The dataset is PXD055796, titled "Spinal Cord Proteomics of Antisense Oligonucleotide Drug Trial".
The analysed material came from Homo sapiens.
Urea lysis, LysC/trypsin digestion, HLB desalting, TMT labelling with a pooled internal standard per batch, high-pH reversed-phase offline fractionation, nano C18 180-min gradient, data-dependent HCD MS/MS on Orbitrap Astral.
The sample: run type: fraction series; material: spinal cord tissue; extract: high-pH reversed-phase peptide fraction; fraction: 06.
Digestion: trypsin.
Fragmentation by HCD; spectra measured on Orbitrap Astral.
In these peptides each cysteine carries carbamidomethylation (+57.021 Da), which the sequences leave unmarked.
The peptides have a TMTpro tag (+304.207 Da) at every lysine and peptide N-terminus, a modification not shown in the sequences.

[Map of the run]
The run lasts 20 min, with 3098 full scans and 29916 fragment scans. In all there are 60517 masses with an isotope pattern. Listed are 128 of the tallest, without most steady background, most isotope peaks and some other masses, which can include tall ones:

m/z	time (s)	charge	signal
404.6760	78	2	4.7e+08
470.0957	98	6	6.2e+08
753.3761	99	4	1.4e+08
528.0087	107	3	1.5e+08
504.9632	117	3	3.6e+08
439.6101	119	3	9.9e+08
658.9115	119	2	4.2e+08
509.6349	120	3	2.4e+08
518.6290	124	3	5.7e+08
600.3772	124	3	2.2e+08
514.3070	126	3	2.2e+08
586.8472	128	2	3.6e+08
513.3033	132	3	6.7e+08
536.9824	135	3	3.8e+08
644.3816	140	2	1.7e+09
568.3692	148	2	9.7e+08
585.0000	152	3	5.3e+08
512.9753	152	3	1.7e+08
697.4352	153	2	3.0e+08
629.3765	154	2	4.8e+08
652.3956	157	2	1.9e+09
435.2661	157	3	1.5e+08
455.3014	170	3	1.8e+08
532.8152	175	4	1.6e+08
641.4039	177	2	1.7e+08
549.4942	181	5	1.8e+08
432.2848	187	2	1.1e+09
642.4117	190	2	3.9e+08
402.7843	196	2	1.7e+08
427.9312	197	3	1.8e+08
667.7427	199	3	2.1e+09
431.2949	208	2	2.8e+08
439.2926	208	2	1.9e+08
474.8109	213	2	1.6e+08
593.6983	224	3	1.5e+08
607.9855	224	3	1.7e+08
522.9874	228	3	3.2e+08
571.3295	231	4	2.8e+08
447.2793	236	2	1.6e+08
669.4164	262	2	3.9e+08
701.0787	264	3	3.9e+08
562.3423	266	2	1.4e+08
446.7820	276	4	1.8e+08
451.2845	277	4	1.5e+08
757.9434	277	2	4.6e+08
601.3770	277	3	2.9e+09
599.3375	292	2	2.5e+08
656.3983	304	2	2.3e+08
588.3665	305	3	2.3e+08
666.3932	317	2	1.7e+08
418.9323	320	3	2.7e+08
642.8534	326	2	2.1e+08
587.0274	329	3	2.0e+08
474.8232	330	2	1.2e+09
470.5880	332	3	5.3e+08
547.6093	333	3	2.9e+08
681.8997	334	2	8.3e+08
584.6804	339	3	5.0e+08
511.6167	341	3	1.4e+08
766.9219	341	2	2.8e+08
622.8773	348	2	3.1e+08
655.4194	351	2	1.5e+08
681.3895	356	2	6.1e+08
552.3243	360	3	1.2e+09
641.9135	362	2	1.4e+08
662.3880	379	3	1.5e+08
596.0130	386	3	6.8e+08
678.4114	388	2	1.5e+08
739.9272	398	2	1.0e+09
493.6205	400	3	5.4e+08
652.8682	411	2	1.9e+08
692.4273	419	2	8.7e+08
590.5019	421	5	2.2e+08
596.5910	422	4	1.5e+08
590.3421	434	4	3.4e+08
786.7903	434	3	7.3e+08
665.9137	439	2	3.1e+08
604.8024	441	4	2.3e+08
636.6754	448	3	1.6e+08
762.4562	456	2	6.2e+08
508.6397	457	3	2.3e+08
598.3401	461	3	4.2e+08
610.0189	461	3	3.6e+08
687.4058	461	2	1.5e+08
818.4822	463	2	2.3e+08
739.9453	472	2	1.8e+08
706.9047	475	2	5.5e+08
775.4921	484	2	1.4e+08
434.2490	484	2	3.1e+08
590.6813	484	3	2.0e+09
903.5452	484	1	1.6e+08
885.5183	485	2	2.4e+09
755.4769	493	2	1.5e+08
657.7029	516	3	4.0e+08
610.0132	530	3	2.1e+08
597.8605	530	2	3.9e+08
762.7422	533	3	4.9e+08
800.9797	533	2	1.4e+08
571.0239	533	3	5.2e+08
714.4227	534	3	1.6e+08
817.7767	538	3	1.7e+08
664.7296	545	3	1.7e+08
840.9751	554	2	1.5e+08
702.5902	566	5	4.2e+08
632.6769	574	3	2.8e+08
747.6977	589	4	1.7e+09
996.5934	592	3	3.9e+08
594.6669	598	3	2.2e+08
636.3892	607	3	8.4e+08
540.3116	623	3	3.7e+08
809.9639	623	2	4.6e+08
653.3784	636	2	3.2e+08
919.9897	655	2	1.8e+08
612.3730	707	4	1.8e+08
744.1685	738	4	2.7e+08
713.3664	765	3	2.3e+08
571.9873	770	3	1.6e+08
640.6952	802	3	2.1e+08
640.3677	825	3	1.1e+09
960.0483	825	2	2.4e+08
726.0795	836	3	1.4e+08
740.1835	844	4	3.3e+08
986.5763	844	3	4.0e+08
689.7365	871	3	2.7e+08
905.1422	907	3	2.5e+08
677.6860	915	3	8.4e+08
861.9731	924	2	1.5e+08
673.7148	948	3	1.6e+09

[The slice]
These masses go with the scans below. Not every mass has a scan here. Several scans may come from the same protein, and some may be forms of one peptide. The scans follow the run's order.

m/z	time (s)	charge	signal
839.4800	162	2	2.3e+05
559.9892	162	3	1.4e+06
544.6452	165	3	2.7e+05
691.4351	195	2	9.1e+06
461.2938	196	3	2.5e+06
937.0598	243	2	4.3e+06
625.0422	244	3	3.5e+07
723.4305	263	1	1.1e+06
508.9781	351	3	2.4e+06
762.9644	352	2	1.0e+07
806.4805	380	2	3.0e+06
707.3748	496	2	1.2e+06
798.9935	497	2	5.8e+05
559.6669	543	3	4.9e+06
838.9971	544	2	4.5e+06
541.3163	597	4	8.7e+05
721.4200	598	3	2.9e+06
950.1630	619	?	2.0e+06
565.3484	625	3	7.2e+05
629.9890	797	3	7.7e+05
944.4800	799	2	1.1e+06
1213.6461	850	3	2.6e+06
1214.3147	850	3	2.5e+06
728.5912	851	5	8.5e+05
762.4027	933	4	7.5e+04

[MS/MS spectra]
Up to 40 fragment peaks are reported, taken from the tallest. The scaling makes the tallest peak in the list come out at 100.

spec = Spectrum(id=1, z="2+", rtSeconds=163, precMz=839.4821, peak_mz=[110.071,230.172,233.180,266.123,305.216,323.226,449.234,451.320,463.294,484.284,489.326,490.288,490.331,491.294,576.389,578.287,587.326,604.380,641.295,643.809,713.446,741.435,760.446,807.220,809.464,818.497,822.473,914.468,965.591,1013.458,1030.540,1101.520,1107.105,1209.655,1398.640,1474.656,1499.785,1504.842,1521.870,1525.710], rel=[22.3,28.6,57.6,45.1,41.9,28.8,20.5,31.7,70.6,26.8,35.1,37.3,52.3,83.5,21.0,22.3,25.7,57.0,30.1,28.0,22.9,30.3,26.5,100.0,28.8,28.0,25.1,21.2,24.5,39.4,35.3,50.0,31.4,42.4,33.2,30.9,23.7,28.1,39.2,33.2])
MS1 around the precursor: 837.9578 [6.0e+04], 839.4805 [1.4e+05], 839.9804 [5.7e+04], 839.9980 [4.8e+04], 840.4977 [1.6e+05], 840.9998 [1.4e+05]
What it could be:
1. WLHQQTEK (0.99)
Peak labels:
| m/z | ion |
|---|---|
| 110.071 | imm. H |
| 305.216 | cleaved tag |
| 451.320 | y1 |
| 463.294 | a1 |
| 491.294 | b1 |
| 576.389 | a2 |
| 604.380 | b2 |
| 713.446 | a3 |
| 741.435 | b3 |
| 809.464 | y4 |

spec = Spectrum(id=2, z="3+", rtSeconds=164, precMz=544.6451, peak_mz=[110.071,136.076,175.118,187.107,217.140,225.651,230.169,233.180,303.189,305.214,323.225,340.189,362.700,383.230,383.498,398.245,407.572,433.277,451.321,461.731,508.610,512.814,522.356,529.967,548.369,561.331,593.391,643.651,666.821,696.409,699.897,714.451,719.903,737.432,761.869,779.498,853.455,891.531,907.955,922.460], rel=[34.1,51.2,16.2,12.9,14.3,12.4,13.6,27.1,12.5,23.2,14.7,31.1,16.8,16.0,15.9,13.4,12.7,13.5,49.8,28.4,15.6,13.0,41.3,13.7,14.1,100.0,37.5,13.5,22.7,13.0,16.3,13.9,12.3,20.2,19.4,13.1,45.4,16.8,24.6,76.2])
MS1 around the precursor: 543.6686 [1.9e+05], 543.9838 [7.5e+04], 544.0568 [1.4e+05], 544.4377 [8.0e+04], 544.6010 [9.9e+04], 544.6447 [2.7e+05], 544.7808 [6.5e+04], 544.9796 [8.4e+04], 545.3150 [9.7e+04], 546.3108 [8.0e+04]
What it could be:
1. QQYESVAAK (0.99)
Peak labels:
| m/z | ion |
|---|---|
| 136.076 | imm. Y |
| 187.107 | internal SV |
| 305.214 | cleaved tag |
| 433.277 | b1 |
| 451.321 | y1 |
| 522.356 | y2 |
| 561.331 | b2 |
| 593.391 | y3 |
| 696.409 | a3 |
| 779.498 | y5 |
| 922.460 | b5-H2O |

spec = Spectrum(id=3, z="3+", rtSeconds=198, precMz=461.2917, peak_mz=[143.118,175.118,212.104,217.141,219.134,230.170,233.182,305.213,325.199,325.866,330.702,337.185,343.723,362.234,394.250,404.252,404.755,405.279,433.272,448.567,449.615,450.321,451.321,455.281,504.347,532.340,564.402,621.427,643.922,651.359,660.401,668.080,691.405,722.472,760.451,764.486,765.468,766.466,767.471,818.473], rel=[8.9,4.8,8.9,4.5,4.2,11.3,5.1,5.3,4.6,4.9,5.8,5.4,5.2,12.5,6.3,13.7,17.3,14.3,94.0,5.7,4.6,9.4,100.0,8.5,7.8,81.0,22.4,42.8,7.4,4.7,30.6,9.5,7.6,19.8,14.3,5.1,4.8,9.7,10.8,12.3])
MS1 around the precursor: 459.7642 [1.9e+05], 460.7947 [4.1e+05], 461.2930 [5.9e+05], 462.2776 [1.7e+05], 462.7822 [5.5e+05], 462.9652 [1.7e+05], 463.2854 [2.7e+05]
What it could be:
1. GAVQTGLK (0.99)
Peak labels:
| m/z | ion |
|---|---|
| 305.213 | cleaved tag |
| 362.234 | b1 |
| 405.279 | a2 |
| 433.272 | b2 |
| 451.321 | y1 |
| 504.347 | a3 |
| 532.340 | b3 |
| 564.402 | y2 |
| 621.427 | y3 |
| 660.401 | b4 |
| 722.472 | y4 |
| 818.473 | b6 |

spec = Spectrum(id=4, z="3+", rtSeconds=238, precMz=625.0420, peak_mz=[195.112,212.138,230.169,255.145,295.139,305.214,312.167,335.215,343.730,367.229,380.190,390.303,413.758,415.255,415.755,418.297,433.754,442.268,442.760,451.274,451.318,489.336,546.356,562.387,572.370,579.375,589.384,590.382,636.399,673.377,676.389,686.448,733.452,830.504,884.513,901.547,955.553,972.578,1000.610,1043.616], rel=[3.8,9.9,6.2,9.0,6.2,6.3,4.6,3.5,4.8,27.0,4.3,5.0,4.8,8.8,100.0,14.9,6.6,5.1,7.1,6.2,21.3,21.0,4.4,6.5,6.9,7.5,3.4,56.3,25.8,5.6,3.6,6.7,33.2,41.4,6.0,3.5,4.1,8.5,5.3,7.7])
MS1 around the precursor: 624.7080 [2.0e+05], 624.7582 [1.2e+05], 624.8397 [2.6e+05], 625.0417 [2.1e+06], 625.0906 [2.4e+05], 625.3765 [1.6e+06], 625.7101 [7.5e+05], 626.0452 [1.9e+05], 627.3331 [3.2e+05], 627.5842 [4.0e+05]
What it could be:
1. IATPR[Deamidated]GAAPPGQK (0.90)
Peak labels:
| m/z | ion |
|---|---|
| 195.112 | internal PP |
| 255.145 | internal PR[Deamidated] |
| 305.214 | cleaved tag |
| 312.167 | internal PR[Deamidated]G |
| 367.229 | y4²⁺ |
| 380.190 | internal PPGQ |
| 390.303 | a1 |
| 413.758 | b5-H2O²⁺ |
| 415.755 | y5²⁺ |
| 418.297 | b1 |
| 442.268 | b6-H2O²⁺ |
| 442.760 | b6-NH3²⁺ |
| 451.274 | b6²⁺ |
| 451.318 | y1 |
| 489.336 | b2 |
| 562.387 | a3 |
| 572.370 | b3-H2O |
| 579.375 | y2 |
| 590.382 | b3 |
| 636.399 | y3 |
| 733.452 | y4 |
| 830.504 | y5 |
| 884.513 | b6-NH3 |
| 901.547 | b6 |
| 955.553 | b7-NH3 |
| 972.578 | b7 |
| 1043.616 | b8 |

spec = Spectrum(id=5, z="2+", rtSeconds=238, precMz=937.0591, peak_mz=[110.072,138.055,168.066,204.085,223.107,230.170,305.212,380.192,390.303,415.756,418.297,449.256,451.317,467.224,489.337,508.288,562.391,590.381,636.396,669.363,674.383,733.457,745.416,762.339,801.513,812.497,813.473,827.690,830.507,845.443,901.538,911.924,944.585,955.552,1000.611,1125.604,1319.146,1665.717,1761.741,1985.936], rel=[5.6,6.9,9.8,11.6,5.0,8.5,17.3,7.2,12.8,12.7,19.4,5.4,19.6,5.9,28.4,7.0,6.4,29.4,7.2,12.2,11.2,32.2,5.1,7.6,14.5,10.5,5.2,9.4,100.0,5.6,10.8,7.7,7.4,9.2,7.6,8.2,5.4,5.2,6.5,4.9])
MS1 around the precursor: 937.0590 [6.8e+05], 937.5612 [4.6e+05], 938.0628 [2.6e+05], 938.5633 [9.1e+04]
Same neutral mass as scan 4, in a different charge state and at about the same time. Recurring here: scan 4's b1, b2, b3, b6, y1, y3, y4 and y5.
What it could be:
1. IATPR[Deamidated]GAAPPGQK (0.85)
Peak labels:
| m/z | ion |
|---|---|
| 305.212 | cleaved tag |
| 380.192 | internal PPGQ |
| 390.303 | a1 |
| 418.297 | b1 |
| 451.317 | y1 |
| 489.337 | b2 |
| 562.391 | a3 |
| 590.381 | b3 |
| 636.396 | y3 |
| 733.457 | y4 |
| 813.473 | y5-NH3 |
| 830.507 | y5 |
| 901.538 | b6 |
| 955.552 | b7-NH3 |

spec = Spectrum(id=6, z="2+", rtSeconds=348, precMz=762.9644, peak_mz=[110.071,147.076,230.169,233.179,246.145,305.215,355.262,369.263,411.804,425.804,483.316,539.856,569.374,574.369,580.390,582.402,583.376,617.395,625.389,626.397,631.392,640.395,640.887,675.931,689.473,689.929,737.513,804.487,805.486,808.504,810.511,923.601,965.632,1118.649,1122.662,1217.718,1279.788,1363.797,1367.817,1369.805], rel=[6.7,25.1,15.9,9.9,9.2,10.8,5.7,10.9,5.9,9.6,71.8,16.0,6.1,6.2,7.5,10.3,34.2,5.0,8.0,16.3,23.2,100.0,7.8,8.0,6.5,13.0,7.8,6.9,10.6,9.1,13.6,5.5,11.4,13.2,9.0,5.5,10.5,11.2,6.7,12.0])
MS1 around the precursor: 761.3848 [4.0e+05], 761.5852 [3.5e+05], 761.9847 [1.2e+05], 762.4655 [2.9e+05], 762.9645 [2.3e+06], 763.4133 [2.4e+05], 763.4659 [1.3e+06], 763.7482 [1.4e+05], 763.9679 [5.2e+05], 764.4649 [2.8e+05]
What it could be:
1. KLDLSNVQ (0.99)
Peak labels:
| m/z | ion |
|---|---|
| 147.076 | y1 |
| 246.145 | y2 |
| 305.215 | cleaved tag |
| 539.856 | b4²⁺ |
| 574.369 | b5-H2O²⁺ |
| 583.376 | b5²⁺ |
| 631.392 | b6-H2O²⁺ |
| 640.395 | b6²⁺ |
| 689.929 | b7²⁺ |
| 737.513 | b1 |
| 965.632 | b3 |
| 1279.788 | b6 |

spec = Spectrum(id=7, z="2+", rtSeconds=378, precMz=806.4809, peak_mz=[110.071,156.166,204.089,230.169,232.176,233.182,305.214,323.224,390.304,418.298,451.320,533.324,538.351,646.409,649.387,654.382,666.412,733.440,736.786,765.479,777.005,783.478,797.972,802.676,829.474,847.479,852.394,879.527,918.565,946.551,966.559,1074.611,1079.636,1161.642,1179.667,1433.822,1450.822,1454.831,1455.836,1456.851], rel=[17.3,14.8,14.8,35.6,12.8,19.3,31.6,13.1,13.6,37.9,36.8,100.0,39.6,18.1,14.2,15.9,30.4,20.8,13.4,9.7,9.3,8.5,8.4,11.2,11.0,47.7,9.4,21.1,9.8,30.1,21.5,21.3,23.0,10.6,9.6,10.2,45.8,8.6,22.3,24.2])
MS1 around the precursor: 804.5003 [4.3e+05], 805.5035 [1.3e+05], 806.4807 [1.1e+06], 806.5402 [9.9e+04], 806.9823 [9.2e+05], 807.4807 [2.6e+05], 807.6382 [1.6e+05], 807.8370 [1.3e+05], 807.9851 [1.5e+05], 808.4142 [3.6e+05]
What it could be:
1. LDLSNVQSK (0.99)
Peak labels:
| m/z | ion |
|---|---|
| 305.214 | cleaved tag |
| 390.304 | a1 |
| 418.298 | b1 |
| 451.320 | y1 |
| 533.324 | b2 |
| 538.351 | y2 |
| 646.409 | b3 |
| 649.387 | y3-NH3 |
| 666.412 | y3 |
| 733.440 | b4 |
| 765.479 | y4 |
| 797.972 | precursor-NH3²⁺ |
| 829.474 | b5-H2O |
| 847.479 | b5 |
| 879.527 | y5 |
| 946.551 | b6 |
| 966.559 | y6 |
| 1074.611 | b7 |
| 1079.636 | y7 |
| 1161.642 | b8 |

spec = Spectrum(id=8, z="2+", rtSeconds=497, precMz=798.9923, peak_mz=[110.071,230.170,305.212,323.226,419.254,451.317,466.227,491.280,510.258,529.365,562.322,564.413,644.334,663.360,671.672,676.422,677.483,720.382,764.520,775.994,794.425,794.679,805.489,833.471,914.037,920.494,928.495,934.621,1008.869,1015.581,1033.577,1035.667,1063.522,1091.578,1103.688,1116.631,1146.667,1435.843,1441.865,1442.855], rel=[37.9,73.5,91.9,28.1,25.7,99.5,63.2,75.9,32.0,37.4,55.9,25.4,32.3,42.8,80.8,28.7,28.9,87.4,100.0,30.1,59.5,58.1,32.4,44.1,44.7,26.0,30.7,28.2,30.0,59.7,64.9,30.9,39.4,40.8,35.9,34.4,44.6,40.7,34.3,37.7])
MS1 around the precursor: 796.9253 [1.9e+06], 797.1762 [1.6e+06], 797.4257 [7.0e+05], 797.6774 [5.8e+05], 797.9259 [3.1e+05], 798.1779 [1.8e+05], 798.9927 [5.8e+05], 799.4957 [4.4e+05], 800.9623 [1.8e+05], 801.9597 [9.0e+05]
What it could be:
1. AN[Deamidated]ATGISLIK (0.98)
Peak labels:
| m/z | ion |
|---|---|
| 305.212 | cleaved tag |
| 451.317 | y1 |
| 491.280 | b2 |
| 562.322 | b3 |
| 564.413 | y2 |
| 663.360 | b4 |
| 677.483 | y3 |
| 720.382 | b5 |
| 764.520 | y4 |
| 833.471 | b6 |
| 920.494 | b7 |
| 934.621 | y6 |
| 1015.581 | b8-H2O |
| 1033.577 | b8 |
| 1035.667 | y7 |
| 1146.667 | b9 |

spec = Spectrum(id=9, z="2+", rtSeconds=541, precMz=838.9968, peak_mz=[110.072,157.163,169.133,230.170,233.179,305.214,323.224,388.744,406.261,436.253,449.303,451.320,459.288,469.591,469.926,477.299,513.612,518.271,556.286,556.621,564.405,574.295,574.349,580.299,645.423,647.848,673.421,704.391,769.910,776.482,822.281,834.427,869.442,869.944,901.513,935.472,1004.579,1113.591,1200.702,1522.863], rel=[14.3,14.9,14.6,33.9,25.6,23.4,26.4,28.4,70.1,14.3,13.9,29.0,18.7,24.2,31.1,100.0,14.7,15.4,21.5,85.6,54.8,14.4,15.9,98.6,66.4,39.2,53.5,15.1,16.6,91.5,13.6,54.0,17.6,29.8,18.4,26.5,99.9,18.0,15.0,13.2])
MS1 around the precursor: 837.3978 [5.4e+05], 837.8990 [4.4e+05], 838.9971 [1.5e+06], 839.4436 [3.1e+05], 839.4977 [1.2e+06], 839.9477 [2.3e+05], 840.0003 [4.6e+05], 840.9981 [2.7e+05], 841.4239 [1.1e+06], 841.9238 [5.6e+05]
What it could be:
1. TAPVPMPDLK (0.99)
Peak labels:
| m/z | ion |
|---|---|
| 305.214 | cleaved tag |
| 406.261 | b1 |
| 449.303 | a2 |
| 451.320 | y1 |
| 459.288 | b2-H2O |
| 477.299 | b2 |
| 564.405 | y2 |
| 574.349 | b3 |
| 645.423 | a4 |
| 673.421 | b4 |
| 776.482 | y4 |
| 901.513 | b6 |
| 1004.579 | y6 |
| 1113.591 | b8 |
| 1200.702 | y8 |

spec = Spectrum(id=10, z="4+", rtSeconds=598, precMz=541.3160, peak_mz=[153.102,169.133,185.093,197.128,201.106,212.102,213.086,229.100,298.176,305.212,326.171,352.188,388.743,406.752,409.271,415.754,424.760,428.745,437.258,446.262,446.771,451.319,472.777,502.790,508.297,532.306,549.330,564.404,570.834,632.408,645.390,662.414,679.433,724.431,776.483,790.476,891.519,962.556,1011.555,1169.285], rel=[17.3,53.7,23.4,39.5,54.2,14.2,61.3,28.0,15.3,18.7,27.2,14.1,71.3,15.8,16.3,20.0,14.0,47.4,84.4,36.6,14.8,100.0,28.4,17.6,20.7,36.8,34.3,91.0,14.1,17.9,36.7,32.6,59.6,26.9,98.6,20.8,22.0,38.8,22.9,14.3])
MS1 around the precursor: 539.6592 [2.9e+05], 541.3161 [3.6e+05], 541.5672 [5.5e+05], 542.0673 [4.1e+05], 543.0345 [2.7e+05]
Compared with scan 9, this peptide measures about 485.26 Da heavier. Shared peaks include that scan's y1, y2 and y4. Shifted by that mass: scan 9's b1 to 891.519 (b5 here), b2 to 962.556 (b6 here).
What it could be:
1. SR[Deamidated]LQTAPVPMPDLK (0.90)
Peak labels:
| m/z | ion |
|---|---|
| 169.133 | internal PV-CO |
| 185.093 | internal PD-CO |
| 197.128 | internal PV |
| 201.106 | internal PM-CO |
| 213.086 | internal PD |
| 229.100 | internal PM |
| 305.212 | cleaved tag |
| 326.171 | internal PDL |
| 388.743 | y4²⁺ |
| 437.258 | b5-H2O²⁺ |
| 446.262 | b5²⁺ |
| 451.319 | y1 |
| 472.777 | b6-H2O²⁺ |
| 502.790 | y6²⁺ |
| 532.306 | b2-NH3 |
| 549.330 | b2 |
| 564.404 | y2 |
| 570.834 | b8-H2O²⁺ |
| 645.390 | b3-NH3 |
| 662.414 | b3 |
| 679.433 | y3 |
| 776.483 | y4 |
| 790.476 | b4 |
| 891.519 | b5 |
| 962.556 | b6 |

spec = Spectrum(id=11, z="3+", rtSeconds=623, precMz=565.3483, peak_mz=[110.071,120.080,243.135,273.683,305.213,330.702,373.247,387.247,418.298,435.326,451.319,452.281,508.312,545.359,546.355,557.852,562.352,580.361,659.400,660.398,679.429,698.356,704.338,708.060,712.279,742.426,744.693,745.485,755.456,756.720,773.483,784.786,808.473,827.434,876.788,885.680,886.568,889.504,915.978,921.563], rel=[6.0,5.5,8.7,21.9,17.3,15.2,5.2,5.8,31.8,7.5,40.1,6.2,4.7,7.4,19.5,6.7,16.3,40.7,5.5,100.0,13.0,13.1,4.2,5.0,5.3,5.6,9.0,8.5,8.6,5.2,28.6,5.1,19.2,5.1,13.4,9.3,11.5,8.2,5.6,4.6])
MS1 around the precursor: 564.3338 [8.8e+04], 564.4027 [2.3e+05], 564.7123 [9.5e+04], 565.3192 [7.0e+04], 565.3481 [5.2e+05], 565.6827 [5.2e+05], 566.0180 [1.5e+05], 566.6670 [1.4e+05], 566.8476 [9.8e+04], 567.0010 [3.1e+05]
What it could be:
1. LQNILEVEK (0.99)
Peak labels:
| m/z | ion |
|---|---|
| 243.135 | internal LE |
| 305.213 | cleaved tag |
| 418.298 | b1 |
| 451.319 | y1 |
| 452.281 | y5-H2O²⁺ |
| 546.355 | b2 |
| 562.352 | y2-H2O |
| 580.361 | y2 |
| 660.398 | b3 |
| 679.429 | y3 |
| 745.485 | a4 |
| 773.483 | b4 |
| 808.473 | y4 |
| 886.568 | b5 |
| 921.563 | y5 |

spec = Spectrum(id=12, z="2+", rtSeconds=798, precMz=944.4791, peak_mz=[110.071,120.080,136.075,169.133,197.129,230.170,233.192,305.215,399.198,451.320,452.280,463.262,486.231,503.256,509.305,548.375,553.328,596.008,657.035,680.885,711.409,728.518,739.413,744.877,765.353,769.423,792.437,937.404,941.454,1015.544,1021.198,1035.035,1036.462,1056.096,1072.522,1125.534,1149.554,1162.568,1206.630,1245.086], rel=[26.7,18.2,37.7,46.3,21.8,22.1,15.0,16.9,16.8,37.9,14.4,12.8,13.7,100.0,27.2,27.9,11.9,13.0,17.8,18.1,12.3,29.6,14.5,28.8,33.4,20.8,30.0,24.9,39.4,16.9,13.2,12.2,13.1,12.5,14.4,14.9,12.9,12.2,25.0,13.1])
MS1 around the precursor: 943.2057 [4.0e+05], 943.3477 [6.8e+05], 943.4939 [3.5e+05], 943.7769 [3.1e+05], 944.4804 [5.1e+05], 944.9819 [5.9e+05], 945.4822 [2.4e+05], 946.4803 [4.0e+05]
What it could be:
1. TFWIVGDFDSPSGR (0.90)
Peak labels:
| m/z | ion |
|---|---|
| 120.080 | imm. F |
| 305.215 | cleaved tag |
| 399.198 | y4-NH3 |
| 486.231 | y5-NH3 |
| 503.256 | y5 |
| 553.328 | b2 |
| 711.409 | a3 |
| 739.413 | b3 |
| 765.353 | y7 |
| 937.404 | y9 |
| 1036.462 | y10 |
| 1149.554 | y11 |

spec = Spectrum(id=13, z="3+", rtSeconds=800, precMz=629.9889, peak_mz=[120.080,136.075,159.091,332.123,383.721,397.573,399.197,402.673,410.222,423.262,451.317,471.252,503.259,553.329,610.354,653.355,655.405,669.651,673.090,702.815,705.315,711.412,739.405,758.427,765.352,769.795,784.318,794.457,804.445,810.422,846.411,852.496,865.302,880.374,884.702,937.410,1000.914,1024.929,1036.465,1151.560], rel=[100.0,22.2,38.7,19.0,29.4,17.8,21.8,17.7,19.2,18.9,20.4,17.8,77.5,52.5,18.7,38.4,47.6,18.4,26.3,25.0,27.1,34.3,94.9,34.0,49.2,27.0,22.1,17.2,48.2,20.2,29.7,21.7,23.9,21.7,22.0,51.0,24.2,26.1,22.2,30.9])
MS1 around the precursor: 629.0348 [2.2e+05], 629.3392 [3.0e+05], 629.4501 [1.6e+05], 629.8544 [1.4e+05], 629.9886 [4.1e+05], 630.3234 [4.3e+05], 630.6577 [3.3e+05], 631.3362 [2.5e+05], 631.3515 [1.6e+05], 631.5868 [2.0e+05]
The same neutral mass as scan 12, at another charge and at about the same time. The peaks in common include scan 12's b2, b3, y5, y7, y9 and y10.
What it could be:
1. TFWIVGDFDSPSGR (0.99)
Peak labels:
| m/z | ion |
|---|---|
| 120.080 | imm. F |
| 159.091 | imm. W |
| 399.197 | y4-NH3 |
| 503.259 | y5 |
| 553.329 | b2 |
| 711.412 | a3 |
| 739.405 | b3 |
| 765.352 | y7 |
| 852.496 | b4 |
| 880.374 | y8 |
| 937.410 | y9 |
| 1036.465 | y10 |

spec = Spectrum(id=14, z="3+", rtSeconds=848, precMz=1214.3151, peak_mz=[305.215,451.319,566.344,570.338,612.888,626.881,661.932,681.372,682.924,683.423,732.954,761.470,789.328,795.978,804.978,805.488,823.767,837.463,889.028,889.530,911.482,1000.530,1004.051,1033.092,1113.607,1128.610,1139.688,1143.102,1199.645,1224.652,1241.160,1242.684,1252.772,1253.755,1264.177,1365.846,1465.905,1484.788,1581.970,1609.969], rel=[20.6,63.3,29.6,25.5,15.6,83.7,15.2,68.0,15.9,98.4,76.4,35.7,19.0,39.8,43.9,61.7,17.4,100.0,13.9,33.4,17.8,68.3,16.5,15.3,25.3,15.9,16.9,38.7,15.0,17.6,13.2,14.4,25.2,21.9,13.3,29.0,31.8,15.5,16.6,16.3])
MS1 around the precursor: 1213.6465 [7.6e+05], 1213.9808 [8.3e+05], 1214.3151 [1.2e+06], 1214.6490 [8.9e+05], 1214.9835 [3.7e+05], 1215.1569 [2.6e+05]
What it could be:
1. CKLELLVGSPASCMELELYGVDDK as its M+2 isotope (0.99)
Peak labels:
| m/z | ion |
|---|---|
| 305.215 | cleaved tag |
| 451.319 | y1 |
| 566.344 | y2 |
| 570.338 | b4²⁺ |
| 626.881 | b5²⁺ |
| 681.372 | y3 |
| 683.423 | b6²⁺ |
| 732.954 | b7²⁺ |
| 761.470 | b8²⁺ |
| 795.978 | b9-H2O²⁺ |
| 804.978 | b9²⁺ |
| 837.463 | y5 |
| 889.028 | b11²⁺ |
| 889.530 | b11²⁺ 13C |
| 1000.530 | y6 |
| 1004.051 | b13-NH3²⁺ |
| 1113.607 | y7 |
| 1139.688 | b4 |
| 1224.652 | y8-H2O |
| 1252.772 | b5 |
| 1365.846 | b6 |
| 1484.788 | y10 |

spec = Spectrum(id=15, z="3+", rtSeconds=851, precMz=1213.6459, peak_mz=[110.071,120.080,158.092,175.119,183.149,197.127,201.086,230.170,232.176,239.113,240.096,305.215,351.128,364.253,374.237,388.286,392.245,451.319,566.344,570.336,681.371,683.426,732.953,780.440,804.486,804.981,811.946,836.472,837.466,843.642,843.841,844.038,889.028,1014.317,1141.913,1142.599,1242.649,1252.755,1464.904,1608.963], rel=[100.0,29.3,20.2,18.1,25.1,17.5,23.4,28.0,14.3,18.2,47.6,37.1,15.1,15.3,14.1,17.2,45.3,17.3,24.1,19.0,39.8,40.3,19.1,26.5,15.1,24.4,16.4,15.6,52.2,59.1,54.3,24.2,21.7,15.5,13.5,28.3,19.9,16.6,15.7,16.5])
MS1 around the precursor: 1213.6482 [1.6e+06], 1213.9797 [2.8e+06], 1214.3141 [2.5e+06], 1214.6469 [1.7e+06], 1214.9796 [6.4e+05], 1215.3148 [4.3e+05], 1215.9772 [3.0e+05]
What it could be:
1. CKLELLVGSPASCMELELYGVDDK (0.99)
Peak labels:
| m/z | ion |
|---|---|
| 305.215 | cleaved tag |
| 451.319 | y1 |
| 566.344 | y2 |
| 570.336 | b4²⁺ |
| 681.371 | y3 |
| 683.426 | b6²⁺ |
| 732.953 | b7²⁺ |
| 780.440 | y4 |
| 804.981 | b9²⁺ |
| 837.466 | y5 |
| 889.028 | b11²⁺ |
| 1142.599 | b15²⁺ |
| 1242.649 | y8 |
| 1252.755 | b5 |
| 1464.904 | b7 |
| 1608.963 | b9 |

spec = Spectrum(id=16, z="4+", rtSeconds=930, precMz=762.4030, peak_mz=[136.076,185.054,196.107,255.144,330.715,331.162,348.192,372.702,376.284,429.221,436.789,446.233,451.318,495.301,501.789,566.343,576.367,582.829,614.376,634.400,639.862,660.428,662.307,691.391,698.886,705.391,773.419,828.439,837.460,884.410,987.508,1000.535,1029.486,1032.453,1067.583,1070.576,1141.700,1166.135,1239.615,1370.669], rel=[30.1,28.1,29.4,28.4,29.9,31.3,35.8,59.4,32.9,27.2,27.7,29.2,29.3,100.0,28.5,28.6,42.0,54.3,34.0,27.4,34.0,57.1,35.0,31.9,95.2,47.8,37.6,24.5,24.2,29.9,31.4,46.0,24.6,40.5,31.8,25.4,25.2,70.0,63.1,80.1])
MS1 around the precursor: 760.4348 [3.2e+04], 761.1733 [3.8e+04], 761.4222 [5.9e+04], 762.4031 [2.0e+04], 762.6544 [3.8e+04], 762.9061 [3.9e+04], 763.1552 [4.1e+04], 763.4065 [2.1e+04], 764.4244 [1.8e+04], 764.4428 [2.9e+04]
Relative to scan 15, this peptide measures about 592.33 Da lighter. The peaks in common include scan 15's y1, y2 and y5. Moved by the same mass: that scan's b5 to 660.428 (b3 here).
What it could be:
1. LELLVGSPASCMELELYGVDDK (0.60)
Peak labels:
| m/z | ion |
|---|---|
| 136.076 | imm. Y |
| 451.318 | y1 |
| 566.343 | y2 |
| 660.428 | b3 |
| 837.460 | y5 |
| 1000.535 | y6 |

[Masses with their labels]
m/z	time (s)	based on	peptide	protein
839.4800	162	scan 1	WLHQQTEK	UGGT1
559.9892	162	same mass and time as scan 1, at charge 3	WLHQQTEK	UGGT1
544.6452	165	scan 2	QQYESVAAK	VIM
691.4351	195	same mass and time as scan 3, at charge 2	GAVQTGLK	PLIN4
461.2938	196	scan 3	GAVQTGLK	PLIN4
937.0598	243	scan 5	IATPR[Deamidated]GAAPPGQK	MAPT
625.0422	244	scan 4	IATPR[Deamidated]GAAPPGQK	MAPT
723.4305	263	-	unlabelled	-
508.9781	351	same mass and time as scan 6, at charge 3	KLDLSNVQ	MAPT
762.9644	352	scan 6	KLDLSNVQ	MAPT
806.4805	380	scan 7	LDLSNVQSK	MAPT
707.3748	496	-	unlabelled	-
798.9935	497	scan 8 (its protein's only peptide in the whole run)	AN[Deamidated]ATGISLIK	GPD1 (rests on one peptide)
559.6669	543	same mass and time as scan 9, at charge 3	TAPVPMPDLK	MAPT
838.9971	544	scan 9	TAPVPMPDLK	MAPT
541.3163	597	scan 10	SR[Deamidated]LQTAPVPMPDLK	MAPT
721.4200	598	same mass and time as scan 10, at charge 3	SR[Deamidated]LQTAPVPMPDLK	MAPT
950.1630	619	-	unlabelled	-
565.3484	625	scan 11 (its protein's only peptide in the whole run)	LQNILEVEK	GLTP (rests on one peptide)
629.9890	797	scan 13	TFWIVGDFDSPSGR	UGGT1
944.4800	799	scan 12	TFWIVGDFDSPSGR	UGGT1
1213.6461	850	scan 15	CKLELLVGSPASCMELELYGVDDK	TBCB
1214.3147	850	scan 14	CKLELLVGSPASCMELELYGVDDK as its M+2 isotope	TBCB
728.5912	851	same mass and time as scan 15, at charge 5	CKLELLVGSPASCMELELYGVDDK	TBCB
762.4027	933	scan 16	LELLVGSPASCMELELYGVDDK (uncertain)	TBCB, if the peptide is right

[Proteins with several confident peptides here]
- Scans 1, 12 and 13: 2 peptides of UDP-glucose:glycoprotein glucosyltransferase 1 (UGGT1, Q9NYU2). These scans cover residues 762-775 and 1324-1331 of its 1555 residues.
- Scans 4, 5, 6, 7, 9 and 10: 5 peptides of Microtubule-associated protein tau (MAPT, P10636). These scans cover residues 468-480, 558-571 and 598-607 of its 758 residues.